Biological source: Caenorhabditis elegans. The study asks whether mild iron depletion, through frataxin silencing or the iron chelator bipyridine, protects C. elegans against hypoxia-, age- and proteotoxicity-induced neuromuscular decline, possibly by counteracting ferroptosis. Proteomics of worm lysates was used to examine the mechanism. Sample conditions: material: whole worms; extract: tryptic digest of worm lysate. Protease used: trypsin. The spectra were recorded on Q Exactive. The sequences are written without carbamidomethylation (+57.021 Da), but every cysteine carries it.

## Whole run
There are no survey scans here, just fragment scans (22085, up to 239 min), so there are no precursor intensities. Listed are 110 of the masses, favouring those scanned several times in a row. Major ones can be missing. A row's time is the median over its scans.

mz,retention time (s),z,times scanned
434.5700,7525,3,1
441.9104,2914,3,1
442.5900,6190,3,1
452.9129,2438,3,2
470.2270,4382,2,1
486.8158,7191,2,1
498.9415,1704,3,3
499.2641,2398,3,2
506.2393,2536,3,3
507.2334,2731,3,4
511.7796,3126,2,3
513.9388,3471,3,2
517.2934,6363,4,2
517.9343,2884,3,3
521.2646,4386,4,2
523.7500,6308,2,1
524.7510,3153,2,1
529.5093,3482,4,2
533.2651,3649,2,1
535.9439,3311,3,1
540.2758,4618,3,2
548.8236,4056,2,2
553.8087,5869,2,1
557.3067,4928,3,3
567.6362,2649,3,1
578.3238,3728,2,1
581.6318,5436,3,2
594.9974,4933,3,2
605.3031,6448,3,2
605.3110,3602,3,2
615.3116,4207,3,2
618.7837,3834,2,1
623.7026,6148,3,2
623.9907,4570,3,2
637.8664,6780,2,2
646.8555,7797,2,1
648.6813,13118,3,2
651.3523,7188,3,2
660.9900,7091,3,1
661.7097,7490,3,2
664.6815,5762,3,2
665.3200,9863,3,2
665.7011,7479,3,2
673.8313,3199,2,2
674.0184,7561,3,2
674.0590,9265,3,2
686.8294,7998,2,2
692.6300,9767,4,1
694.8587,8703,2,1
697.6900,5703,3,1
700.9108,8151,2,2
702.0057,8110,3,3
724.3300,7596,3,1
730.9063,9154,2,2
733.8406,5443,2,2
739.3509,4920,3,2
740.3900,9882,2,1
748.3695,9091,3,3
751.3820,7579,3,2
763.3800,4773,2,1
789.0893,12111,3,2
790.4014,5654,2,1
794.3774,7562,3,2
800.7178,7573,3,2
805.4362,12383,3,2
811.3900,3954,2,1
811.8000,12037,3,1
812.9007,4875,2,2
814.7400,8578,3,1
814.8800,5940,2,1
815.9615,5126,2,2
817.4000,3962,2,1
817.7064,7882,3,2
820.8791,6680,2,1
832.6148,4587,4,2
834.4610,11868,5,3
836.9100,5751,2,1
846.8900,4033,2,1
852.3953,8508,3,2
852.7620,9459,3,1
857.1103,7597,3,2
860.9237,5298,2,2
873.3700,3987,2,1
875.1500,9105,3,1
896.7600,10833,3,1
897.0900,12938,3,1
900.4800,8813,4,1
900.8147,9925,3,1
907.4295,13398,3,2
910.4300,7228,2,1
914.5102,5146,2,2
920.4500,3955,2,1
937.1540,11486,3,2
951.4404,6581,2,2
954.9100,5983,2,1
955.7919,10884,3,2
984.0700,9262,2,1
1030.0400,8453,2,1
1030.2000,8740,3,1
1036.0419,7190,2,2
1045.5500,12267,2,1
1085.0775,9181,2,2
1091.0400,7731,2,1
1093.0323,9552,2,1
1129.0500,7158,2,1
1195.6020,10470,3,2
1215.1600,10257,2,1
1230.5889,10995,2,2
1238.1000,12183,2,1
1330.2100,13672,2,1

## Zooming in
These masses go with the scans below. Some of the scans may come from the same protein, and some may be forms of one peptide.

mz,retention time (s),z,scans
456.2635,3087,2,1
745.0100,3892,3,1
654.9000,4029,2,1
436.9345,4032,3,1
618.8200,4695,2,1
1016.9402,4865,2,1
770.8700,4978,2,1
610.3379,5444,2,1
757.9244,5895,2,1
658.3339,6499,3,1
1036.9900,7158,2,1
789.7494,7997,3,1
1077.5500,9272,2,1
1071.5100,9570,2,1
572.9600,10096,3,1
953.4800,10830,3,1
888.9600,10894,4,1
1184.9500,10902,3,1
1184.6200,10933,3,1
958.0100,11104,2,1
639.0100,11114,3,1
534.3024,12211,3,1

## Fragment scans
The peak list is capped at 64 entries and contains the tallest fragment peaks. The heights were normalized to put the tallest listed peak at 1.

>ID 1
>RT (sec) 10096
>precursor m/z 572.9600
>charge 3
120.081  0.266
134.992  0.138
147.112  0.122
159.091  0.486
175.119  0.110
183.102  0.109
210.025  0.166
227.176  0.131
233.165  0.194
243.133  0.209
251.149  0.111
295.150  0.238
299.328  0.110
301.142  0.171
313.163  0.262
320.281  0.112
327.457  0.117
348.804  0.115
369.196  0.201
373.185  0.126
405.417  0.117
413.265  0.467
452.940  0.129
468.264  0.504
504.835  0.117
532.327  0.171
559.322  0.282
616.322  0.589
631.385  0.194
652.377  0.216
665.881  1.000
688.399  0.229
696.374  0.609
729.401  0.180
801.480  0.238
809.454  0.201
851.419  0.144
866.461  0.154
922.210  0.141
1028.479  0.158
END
Sequence: MPGFAFAWLDIVGHR (0.90)
Explained peaks: imm. F at 120.081, imm. W at 159.091, y1 at 175.119, y2-NH3 at 295.150, y3 at 369.196, int. PGFA at 373.185, y4 at 468.264, y6 at 696.374, y7 at 809.454

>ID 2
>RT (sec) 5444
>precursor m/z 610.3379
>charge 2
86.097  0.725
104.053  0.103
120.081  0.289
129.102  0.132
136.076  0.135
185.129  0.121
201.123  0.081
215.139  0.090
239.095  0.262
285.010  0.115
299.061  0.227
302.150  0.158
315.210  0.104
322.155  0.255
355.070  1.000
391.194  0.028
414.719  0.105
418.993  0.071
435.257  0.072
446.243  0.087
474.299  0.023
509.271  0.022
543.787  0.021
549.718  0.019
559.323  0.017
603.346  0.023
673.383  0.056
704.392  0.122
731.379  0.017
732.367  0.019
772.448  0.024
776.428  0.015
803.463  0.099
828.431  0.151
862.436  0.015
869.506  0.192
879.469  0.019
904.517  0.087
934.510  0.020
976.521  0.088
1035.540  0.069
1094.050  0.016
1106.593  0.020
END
Sequence: IAMTVTESLVR (0.99)
Explained peaks: imm. L/I at 86.097, imm. M at 104.053, b2 at 185.129, y4 at 474.299, y9-H2O^2+ at 509.271, y5 at 603.346, y6 at 704.392, y7 at 803.463, y8 at 904.517, y9 at 1035.540, y10 at 1106.593

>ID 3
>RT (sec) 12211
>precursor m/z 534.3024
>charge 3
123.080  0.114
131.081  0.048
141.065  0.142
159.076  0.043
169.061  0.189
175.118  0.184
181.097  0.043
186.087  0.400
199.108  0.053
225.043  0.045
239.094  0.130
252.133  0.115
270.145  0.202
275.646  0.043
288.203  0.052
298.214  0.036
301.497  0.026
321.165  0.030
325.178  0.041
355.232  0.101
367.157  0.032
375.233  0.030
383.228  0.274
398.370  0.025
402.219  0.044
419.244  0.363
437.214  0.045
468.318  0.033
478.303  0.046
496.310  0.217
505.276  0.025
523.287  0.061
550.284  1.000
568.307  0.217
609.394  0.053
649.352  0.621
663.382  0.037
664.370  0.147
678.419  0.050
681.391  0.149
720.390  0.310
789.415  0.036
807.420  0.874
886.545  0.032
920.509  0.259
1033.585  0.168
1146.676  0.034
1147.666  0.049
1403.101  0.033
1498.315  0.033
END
Sequence: ANPTALLLSAVMMLR (0.99)
Explained peaks: int. SA-CO at 131.081, int. SA-H2O at 141.065, int. SA at 159.076, b2-NH3 at 169.061, y1 at 175.118, int. PT-H2O at 181.097, b2 at 186.087, int. PT at 199.108, int. PTA-H2O at 252.133, int. PTA at 270.145, y4^2+ at 275.646, y2 at 288.203, int. ALL at 298.214, y5^2+ at 325.178, b4-NH3 at 367.157, int. PTAL at 383.228, y3-NH3 at 402.219, y3 at 419.244, b5-H2O at 437.214, int. PTALL at 496.310, y4 at 550.284, b6 at 568.307, int. PTALLL at 609.394, y5 at 649.352, b7-H2O at 663.382, b7-NH3 at 664.370, b7 at 681.391, y6 at 720.390, y7-H2O at 789.415, y7 at 807.420, y8 at 920.509, y9 at 1033.585, y10 at 1146.676

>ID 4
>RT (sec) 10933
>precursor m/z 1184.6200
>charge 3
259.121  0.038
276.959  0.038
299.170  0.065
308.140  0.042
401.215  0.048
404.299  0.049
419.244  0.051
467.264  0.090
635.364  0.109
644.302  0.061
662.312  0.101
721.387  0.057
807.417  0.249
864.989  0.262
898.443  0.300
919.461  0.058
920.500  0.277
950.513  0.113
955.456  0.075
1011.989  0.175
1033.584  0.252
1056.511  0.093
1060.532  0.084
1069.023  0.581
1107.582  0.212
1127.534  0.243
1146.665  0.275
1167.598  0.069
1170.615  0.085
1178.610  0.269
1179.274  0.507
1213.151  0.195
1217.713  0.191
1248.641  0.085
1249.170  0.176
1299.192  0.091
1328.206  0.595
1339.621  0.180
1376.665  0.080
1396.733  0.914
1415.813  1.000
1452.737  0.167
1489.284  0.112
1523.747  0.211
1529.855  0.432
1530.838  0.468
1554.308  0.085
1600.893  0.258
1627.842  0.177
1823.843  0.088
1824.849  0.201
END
Relative to scan 3, this peptide measures about 1950.95 Da heavier. Shared peaks include that scan's y3, y7, y8, y9 and y10.
Sequence: GAAVFESVHGTAPDIAGQDKANPTALLLSAVMMLR (0.99)
Explained peaks: b4 at 299.170, y3 at 419.244, b7-H2O at 644.302, b7 at 662.312, y7 at 807.417, y16^2+ at 864.989, b9 at 898.443, y8 at 920.500, b10 at 955.456, b21^2+ at 1011.989, y9 at 1033.584, b11 at 1056.511, b22^2+ at 1069.023, b12 at 1127.534, y10 at 1146.665, precursor-H2O^3+ at 1178.610, y23^2+ at 1213.151, y11 at 1217.713, y25^2+ at 1299.192, b14 at 1339.621, y13 at 1415.813, b15 at 1452.737, y29^2+ at 1489.284, b16 at 1523.747, y14 at 1529.855, y15 at 1600.893, b19 at 1823.843

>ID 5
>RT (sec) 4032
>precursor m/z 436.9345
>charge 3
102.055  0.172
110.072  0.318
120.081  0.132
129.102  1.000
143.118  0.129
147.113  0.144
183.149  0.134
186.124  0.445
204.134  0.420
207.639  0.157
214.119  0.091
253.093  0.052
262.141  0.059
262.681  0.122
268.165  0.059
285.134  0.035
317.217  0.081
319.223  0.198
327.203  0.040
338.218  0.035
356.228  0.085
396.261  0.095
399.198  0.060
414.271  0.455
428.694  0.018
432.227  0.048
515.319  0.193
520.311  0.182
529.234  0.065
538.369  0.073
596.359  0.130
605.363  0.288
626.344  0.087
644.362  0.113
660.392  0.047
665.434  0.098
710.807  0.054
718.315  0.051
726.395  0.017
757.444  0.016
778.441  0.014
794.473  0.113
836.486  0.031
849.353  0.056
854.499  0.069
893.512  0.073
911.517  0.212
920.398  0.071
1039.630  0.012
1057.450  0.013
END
Sequence: VGLKGPLETPIGK (0.99)
Explained peaks: imm. E at 102.055, a2 at 129.102, y1 at 147.113, y2-H2O at 186.124, y2 at 204.134, y4^2+ at 207.639, b6-NH3^2+ at 268.165, y3 at 317.217, int. GLKG at 356.228, y4-H2O at 396.261, y4 at 414.271, y5 at 515.319, y10^2+ at 520.311, y12-H2O^2+ at 596.359, y12^2+ at 605.363, y6-H2O at 626.344, y6 at 644.362, b7 at 665.434, y7 at 757.444, b8 at 794.473, y8-H2O at 836.486, y8 at 854.499, y9-H2O at 893.512, y9 at 911.517

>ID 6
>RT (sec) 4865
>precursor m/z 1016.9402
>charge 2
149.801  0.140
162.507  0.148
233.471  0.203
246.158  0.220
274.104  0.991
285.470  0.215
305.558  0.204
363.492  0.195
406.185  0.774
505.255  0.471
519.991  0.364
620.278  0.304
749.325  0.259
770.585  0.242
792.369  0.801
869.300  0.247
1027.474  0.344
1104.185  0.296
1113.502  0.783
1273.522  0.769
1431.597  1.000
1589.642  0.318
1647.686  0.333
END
Sequence: TGDLGGTGTCSSFTADVCAR (0.99)
Explained peaks: y2 at 246.158, b3 at 274.104, y3 at 406.185, y4 at 505.255, y5 at 620.278, y7 at 792.369, y10 at 1113.502, y11 at 1273.522, y13 at 1431.597, y15 at 1589.642

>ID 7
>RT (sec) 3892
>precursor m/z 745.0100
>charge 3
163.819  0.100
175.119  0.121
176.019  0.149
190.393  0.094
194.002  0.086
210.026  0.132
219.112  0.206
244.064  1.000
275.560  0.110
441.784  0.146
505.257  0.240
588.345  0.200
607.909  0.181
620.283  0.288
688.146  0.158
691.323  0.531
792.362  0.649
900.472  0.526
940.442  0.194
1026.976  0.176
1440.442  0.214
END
Sequence: AKTGDLGGTGTCSSFTADVCAR selected as M+1 (0.60)
Explained peaks: y1 at 175.119, y4 at 505.257, y5 at 620.283, y6 at 691.323, y7 at 792.362

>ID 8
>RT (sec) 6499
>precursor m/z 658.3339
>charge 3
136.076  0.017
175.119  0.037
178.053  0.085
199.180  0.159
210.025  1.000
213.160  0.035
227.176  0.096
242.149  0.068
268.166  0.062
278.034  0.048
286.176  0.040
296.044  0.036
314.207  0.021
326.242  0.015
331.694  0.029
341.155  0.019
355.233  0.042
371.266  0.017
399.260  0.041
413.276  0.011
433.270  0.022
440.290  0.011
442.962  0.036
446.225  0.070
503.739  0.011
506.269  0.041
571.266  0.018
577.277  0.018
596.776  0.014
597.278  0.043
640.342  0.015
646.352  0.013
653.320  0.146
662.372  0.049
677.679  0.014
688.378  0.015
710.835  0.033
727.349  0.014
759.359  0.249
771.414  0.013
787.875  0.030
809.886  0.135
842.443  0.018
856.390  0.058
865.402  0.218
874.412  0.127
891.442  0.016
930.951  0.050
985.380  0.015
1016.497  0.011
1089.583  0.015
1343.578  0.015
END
Sequence: IIQTPDLWDNDRPSFR (0.99)
Explained peaks: y1 at 175.119, a2 at 199.180, b2 at 227.176, int. IQ at 242.149, b3 at 355.233, y7^2+ at 446.225, y8^2+ at 503.739, y4 at 506.269, y9^2+ at 596.776, y10^2+ at 653.320, y5 at 662.372, y11^2+ at 710.835, y12^2+ at 759.359, y13^2+ at 809.886, y14-NH3^2+ at 865.402, y7-NH3 at 874.412, y7 at 891.442

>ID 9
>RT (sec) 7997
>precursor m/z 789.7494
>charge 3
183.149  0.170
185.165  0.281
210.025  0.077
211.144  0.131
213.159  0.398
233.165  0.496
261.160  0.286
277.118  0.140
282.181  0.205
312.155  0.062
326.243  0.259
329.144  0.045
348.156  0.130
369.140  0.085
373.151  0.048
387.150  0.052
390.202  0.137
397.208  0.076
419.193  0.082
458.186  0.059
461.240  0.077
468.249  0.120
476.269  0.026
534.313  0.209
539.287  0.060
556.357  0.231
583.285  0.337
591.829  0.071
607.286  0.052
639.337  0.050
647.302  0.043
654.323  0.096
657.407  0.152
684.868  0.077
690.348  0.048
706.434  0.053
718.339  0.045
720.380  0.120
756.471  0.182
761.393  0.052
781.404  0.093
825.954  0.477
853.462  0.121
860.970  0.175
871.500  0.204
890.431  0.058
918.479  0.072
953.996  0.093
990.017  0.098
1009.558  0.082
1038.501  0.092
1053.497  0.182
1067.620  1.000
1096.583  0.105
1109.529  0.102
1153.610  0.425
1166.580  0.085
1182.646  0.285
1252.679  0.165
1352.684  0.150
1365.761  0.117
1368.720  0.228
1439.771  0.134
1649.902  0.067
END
Sequence: IFEAADAPIAWDPVDVTPVKGR (0.99)
Explained peaks: int. PI-CO at 183.149, int. PI at 211.144, a2 at 233.165, b2 at 261.160, int. FE at 277.118, int. API at 282.181, int. DPV at 312.155, int. AADA at 329.144, int. FEA at 348.156, int. AWD at 373.151, int. EAAD at 387.150, b3 at 390.202, int. DAPI at 397.208, int. FEAA at 419.193, b4 at 461.240, y10^2+ at 534.313, y5 at 556.357, int. PIAWD at 583.285, y11^2+ at 591.829, b6 at 647.302, y6 at 657.407, y12^2+ at 684.868, a7 at 690.348, b7 at 718.339, y13^2+ at 720.380, y7 at 756.471, y16^2+ at 860.970, y8 at 871.500, y17^2+ at 918.479, y18^2+ at 953.996, y10 at 1067.620, y11 at 1182.646, y12 at 1368.720, y13 at 1439.771, y15 at 1649.902
Another precursor seems to contribute: IVLVGSGVTLYESLK/2 at m/z 789.46, with b2 at 213.159, b3 at 326.243, y4 at 476.269, y5 at 639.337, y7 at 853.462, y9 at 1009.558, y10 at 1096.583, y11 at 1153.610, y12 at 1252.679, y13 at 1365.761

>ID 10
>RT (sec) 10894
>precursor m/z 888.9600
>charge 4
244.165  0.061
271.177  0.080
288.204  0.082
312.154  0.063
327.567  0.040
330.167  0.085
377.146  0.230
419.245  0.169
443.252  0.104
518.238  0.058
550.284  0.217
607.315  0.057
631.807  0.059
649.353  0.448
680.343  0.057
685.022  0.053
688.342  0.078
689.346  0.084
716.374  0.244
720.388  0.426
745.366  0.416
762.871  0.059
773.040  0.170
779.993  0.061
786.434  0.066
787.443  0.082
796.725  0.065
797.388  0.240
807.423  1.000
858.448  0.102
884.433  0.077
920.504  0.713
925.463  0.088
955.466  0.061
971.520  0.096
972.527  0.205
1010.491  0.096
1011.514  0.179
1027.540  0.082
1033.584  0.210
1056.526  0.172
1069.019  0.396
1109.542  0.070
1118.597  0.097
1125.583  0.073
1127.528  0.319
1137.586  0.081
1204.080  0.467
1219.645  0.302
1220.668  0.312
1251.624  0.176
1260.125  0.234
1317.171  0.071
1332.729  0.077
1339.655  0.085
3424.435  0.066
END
Sequence: GAAVFESVHGTAPDIAGQDKANPTALLLSAVMMLR selected as M+1 (0.75) or GAAVFESVHGTAPDIAGQDKAN[+0.9840]PTALLLSAVMMLR (0.05)
Explained peaks, assuming the first: y2-NH3 at 271.177, y2 at 288.204, y3 at 419.245, y4 at 550.284, y5 at 649.353, y6 at 720.388, b23^3+ at 745.366, y7 at 807.423, y8 at 920.504, b10 at 955.466, y9 at 1033.584, b11 at 1056.526, b22^2+ at 1069.019, b12-H2O at 1109.542, b26-NH3^2+ at 1251.624, b26^2+ at 1260.125

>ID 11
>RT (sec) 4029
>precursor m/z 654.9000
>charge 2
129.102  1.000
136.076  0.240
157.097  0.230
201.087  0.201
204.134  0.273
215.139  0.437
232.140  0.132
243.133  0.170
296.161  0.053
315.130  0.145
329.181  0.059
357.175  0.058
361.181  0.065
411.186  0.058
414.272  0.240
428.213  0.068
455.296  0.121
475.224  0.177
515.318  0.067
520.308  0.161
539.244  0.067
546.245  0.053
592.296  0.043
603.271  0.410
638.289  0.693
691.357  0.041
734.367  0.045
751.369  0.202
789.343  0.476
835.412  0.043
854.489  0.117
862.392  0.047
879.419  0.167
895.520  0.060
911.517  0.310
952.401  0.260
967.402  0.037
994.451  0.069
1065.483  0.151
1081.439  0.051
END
The same neutral mass as scan 5, in a different charge state and at about the same time. Shared peaks include that scan's y2, y4, y5, y8, y9 and y10^2+.
Sequence: VGLKGPLETPIGK (0.99)
Explained peaks: a2 at 129.102, b2 at 157.097, y2 at 204.134, y4 at 414.272, b5 at 455.296, y5 at 515.318, y10^2+ at 520.308, y8 at 854.489, b9 at 895.520, y9 at 911.517
Another precursor seems to contribute: ELADQIYNEGR/2 at m/z 654.31, with y2 at 232.140, b2 at 243.133, y3 at 361.181, y4 at 475.224, y5 at 638.289, y6 at 751.369, y8 at 994.451

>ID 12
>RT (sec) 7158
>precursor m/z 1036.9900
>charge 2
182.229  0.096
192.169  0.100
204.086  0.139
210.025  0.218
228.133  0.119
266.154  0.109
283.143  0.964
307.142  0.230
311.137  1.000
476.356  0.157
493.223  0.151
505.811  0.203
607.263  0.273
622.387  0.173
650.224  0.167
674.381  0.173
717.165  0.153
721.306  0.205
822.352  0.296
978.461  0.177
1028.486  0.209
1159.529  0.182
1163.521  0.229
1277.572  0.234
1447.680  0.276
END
Sequence: FYLNSGLNNNLTNNWCK selected as M+1 (0.95)
Explained peaks: int. LN at 228.133, a2 at 283.143, y2 at 307.142, b2 at 311.137, y3 at 493.223, y4 at 607.263, y5 at 721.306, y6 at 822.352, y9 at 1163.521, y10 at 1277.572, y12 at 1447.680

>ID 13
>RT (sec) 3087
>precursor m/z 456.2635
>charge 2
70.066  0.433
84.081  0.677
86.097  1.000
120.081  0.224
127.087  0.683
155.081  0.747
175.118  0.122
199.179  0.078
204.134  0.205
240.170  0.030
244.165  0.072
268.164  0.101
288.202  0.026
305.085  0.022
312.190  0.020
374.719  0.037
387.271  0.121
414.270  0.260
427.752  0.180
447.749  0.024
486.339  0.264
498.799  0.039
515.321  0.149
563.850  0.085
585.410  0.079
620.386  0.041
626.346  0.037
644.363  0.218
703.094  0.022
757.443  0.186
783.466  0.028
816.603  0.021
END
Compared with scan 5, this peptide measures about 397.27 Da lighter. The peaks in common include scan 5's y2, y4, y5, y6 and y7. Moved by the same mass: that scan's b7 to 268.164 (b3 here).
Sequence: GPLETPIGK (0.99)
Explained peaks: imm. P at 70.066, imm. K-NH3 at 84.081, imm. L/I at 86.097, a2 at 127.087, b2 at 155.081, y2 at 204.134, a3 at 240.170, b3 at 268.164, int. TPI at 312.190, y4 at 414.270, y8^2+ at 427.752, precursor-NH3^2+ at 447.749, y5 at 515.321, y6-H2O at 626.346, y6 at 644.363, y7 at 757.443

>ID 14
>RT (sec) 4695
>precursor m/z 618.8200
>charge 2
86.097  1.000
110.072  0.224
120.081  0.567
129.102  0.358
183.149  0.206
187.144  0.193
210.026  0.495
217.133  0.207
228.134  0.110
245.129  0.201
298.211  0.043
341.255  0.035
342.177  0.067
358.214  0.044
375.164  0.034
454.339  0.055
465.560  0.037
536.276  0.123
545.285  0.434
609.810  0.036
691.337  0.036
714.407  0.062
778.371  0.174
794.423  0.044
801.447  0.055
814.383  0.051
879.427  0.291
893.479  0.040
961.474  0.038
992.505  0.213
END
Sequence: FPLTCEQLTK (0.90)
Explained peaks: imm. L/I at 86.097, imm. F at 120.081, y1-H2O at 129.102, a2 at 217.133, b2 at 245.129, b3 at 358.214, y9-H2O^2+ at 536.276, y9^2+ at 545.285, precursor-H2O^2+ at 609.810, y6 at 778.371, y7 at 879.427, y8 at 992.505

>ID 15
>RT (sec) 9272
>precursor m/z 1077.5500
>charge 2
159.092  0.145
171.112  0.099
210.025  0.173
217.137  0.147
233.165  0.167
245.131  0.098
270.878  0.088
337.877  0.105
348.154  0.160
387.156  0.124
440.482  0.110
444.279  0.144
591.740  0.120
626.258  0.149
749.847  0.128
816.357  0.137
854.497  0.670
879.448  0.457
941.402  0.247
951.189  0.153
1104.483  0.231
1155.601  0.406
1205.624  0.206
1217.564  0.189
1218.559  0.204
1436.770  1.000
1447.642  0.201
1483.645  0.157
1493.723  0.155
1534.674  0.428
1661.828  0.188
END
Relative to scan 9, this peptide measures about 213.14 Da lighter. Shifted by that mass: scan 9's y10 to 854.497 (y8 here), y12 to 1155.601 (y10 here), y15 to 1436.770 (y13 here).
Sequence: IFEAADAPIAWDPVDVTPVK (0.60)
Explained peaks: imm. W at 159.092, a2 at 233.165, int. FEA at 348.154, y4 at 444.279, y8 at 854.497, y10 at 1155.601, y13 at 1436.770

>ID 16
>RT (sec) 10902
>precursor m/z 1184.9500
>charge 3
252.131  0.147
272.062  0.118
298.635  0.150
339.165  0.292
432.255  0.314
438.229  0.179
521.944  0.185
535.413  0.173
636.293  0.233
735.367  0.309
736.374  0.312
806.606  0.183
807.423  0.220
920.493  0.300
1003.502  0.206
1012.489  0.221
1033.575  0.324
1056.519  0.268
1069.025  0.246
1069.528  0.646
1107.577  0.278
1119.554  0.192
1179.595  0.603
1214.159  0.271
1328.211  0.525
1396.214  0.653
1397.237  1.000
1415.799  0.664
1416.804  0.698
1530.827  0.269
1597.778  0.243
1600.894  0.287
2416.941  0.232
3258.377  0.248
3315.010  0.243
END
Sequence: GAAVFESVHGTAPDIAGQDKANPTALLLSAVMMLR selected as M+1 (0.55)
Explained peaks: y7 at 807.423, y8 at 920.493, b21-NH3^2+ at 1003.502, y9 at 1033.575, b11 at 1056.519, b22^2+ at 1069.025, b22^2+ iso1 at 1069.528, y27^2+ at 1396.214, y13 at 1415.799, y13 iso1 at 1416.804, y15 at 1600.894

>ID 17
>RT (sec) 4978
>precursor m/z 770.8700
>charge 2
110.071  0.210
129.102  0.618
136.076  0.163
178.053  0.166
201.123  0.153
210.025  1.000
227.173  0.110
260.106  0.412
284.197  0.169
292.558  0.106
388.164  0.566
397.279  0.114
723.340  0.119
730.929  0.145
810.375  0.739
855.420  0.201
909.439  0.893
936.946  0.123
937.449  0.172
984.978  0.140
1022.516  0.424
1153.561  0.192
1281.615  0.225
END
Sequence: VCQMIVSSENFAR (0.99)
Explained peaks: b2 at 260.106, b3 at 388.164, y6 at 723.340, y7 at 810.375, y8 at 909.439, y9 at 1022.516, y10 at 1153.561, y11 at 1281.615

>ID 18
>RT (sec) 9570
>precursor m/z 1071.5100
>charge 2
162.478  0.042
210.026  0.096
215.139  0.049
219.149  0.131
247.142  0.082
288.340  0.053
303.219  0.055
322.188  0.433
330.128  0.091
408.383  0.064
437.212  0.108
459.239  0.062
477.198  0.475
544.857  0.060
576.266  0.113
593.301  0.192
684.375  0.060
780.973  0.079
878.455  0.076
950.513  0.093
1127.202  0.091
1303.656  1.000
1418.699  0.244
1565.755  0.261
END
Sequence: FVDDVFDPEQAATIGVDFR selected as M+1 (0.90)
Explained peaks: int. TI at 215.139, a2 at 219.149, b2 at 247.142, y2 at 322.188, int. VDD at 330.128, y3 at 437.212, b4 at 477.198, b5 at 576.266, y5 at 593.301, y12 at 1303.656, y13 at 1418.699, y14 at 1565.755

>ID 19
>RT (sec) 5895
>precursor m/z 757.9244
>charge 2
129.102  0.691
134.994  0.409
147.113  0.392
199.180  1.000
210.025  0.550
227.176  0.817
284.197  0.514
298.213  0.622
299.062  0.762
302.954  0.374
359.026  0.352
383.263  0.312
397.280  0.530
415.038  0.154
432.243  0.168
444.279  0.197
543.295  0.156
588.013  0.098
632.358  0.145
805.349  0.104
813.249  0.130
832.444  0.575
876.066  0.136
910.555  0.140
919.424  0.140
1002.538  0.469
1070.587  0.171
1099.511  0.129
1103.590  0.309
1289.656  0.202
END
Sequence: LLANTGIAETVDAVK (0.99)
Explained peaks: y1-H2O at 129.102, y1 at 147.113, a2 at 199.180, b2 at 227.176, b3 at 298.213, y4 at 432.243, y11-H2O^2+ at 543.295, y6 at 632.358, y8 at 832.444, y10 at 1002.538, y11 at 1103.590

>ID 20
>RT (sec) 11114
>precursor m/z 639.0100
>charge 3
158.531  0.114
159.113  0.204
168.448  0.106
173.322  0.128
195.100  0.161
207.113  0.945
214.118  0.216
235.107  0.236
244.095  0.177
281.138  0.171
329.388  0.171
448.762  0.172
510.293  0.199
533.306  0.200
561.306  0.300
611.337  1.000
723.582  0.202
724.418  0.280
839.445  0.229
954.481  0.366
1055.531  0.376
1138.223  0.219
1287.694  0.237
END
Sequence: SFVNLLSVTDDITSLYK (0.99)
Explained peaks: a2 at 207.113, int. VN at 214.118, b2 at 235.107, y4 at 510.293, a5 at 533.306, b5 at 561.306, y5 at 611.337, y6 at 724.418, y7 at 839.445, y8 at 954.481, y9 at 1055.531

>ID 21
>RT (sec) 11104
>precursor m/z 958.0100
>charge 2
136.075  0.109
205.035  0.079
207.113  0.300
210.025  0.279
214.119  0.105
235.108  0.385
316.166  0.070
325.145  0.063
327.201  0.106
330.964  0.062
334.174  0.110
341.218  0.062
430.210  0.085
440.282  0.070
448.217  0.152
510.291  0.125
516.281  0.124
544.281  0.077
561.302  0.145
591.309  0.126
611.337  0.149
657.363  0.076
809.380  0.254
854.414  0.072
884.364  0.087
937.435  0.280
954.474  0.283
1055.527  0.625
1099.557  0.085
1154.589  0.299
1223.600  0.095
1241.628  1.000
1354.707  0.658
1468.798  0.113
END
Same neutral mass as scan 20, in a different charge state and at about the same time. The peaks in common include that scan's b2, b5, y4, y5, y8 and y9.
Sequence: SFVNLLSVTDDITSLYK (0.99)
Explained peaks: imm. Y at 136.075, a2 at 207.113, int. VN at 214.119, b2 at 235.108, b3-H2O at 316.166, int. VNL at 327.201, b3 at 334.174, int. NLL at 341.218, b4-H2O at 430.210, b4 at 448.217, y4 at 510.291, b5-NH3 at 544.281, b5 at 561.302, y5 at 611.337, b6-NH3 at 657.363, y8 at 954.474, y9 at 1055.527, y10 at 1154.589, y11-H2O at 1223.600, y11 at 1241.628, y12 at 1354.707

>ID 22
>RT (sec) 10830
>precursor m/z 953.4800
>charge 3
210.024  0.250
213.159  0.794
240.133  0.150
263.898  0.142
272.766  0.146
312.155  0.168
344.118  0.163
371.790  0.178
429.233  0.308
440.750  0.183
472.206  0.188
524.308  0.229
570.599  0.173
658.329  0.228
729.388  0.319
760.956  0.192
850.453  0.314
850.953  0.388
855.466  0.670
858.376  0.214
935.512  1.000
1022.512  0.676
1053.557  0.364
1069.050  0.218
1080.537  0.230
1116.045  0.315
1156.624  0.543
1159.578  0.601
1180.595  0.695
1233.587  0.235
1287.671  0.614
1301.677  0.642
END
Sequence: VIESLSADPNTMLWTFGIVALQHCR (0.90)
Explained peaks: b2 at 213.159, b4 at 429.233, y3 at 472.206, b5-H2O at 524.308, y17^2+ at 1022.512, y9 at 1053.557, y11 at 1301.677

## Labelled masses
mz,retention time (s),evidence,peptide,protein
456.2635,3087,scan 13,GPLETPIGK,idha-1
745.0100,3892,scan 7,AKTGDLGGTGTCSSFTADVCAR selected as M+1 (uncertain),"idha-1, if the peptide is right"
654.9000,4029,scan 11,VGLKGPLETPIGK,idha-1
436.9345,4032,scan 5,VGLKGPLETPIGK,idha-1
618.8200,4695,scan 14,FPLTCEQLTK,let-711
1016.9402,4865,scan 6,TGDLGGTGTCSSFTADVCAR,idha-1
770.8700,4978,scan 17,VCQMIVSSENFAR,let-711
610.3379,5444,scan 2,IAMTVTESLVR,let-711
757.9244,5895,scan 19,LLANTGIAETVDAVK,let-711
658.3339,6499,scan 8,IIQTPDLWDNDRPSFR,rab-18
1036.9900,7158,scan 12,FYLNSGLNNNLTNNWCK selected as M+1,kola-4
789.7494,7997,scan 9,IFEAADAPIAWDPVDVTPVKGR,idha-1
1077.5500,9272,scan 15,IFEAADAPIAWDPVDVTPVK (uncertain),"idha-1, if the peptide is right"
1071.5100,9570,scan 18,FVDDVFDPEQAATIGVDFR selected as M+1,rab-18
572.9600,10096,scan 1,MPGFAFAWLDIVGHR,let-711
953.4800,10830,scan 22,VIESLSADPNTMLWTFGIVALQHCR,let-711
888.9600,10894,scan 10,GAAVFESVHGTAPDIAGQDKANPTALLLSAVMMLR selected as M+1 (uncertain),"idha-1, if the peptide is right"
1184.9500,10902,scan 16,GAAVFESVHGTAPDIAGQDKANPTALLLSAVMMLR selected as M+1 (uncertain),"idha-1, if the peptide is right"
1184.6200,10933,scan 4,GAAVFESVHGTAPDIAGQDKANPTALLLSAVMMLR,idha-1
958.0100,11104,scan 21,SFVNLLSVTDDITSLYK,kola-4
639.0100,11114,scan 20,SFVNLLSVTDDITSLYK,kola-4
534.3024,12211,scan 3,ANPTALLLSAVMMLR,idha-1

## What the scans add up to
- Scans 1, 2, 14, 17, 19 and 22: 6 peptides of CCR4-NOT transcription complex subunit let-711 (let-711, Q20937). These scans cover residues 1132-1156, 1165-1177, 1634-1644, 2013-2022, 2270-2284 and 2290-2304 of its 2641 residues.
- Scans 3, 4, 5, 6, 9, 11 and 13: 6 peptides of Probable isocitrate dehydrogenase [NAD] subunit alpha, mitochondrial (idha-1, Q93714). These scans cover residues 46-67, 86-98, 274-308 and 334-353 of its 358 residues. Scans 7, 10, 15 and 16 may belong here too.
- Scans 8 and 18: 2 peptides of Ras-related protein Rab-18 (rab-18, Q8MXS1). These scans cover residues 31-49 and 172-187 of its 203 residues.
- Scans 12, 20 and 21: 2 peptides of VWFA domain-containing protein (kola-4, Q9XUT9). These scans cover residues 206-222 and 363-379 of its 507 residues.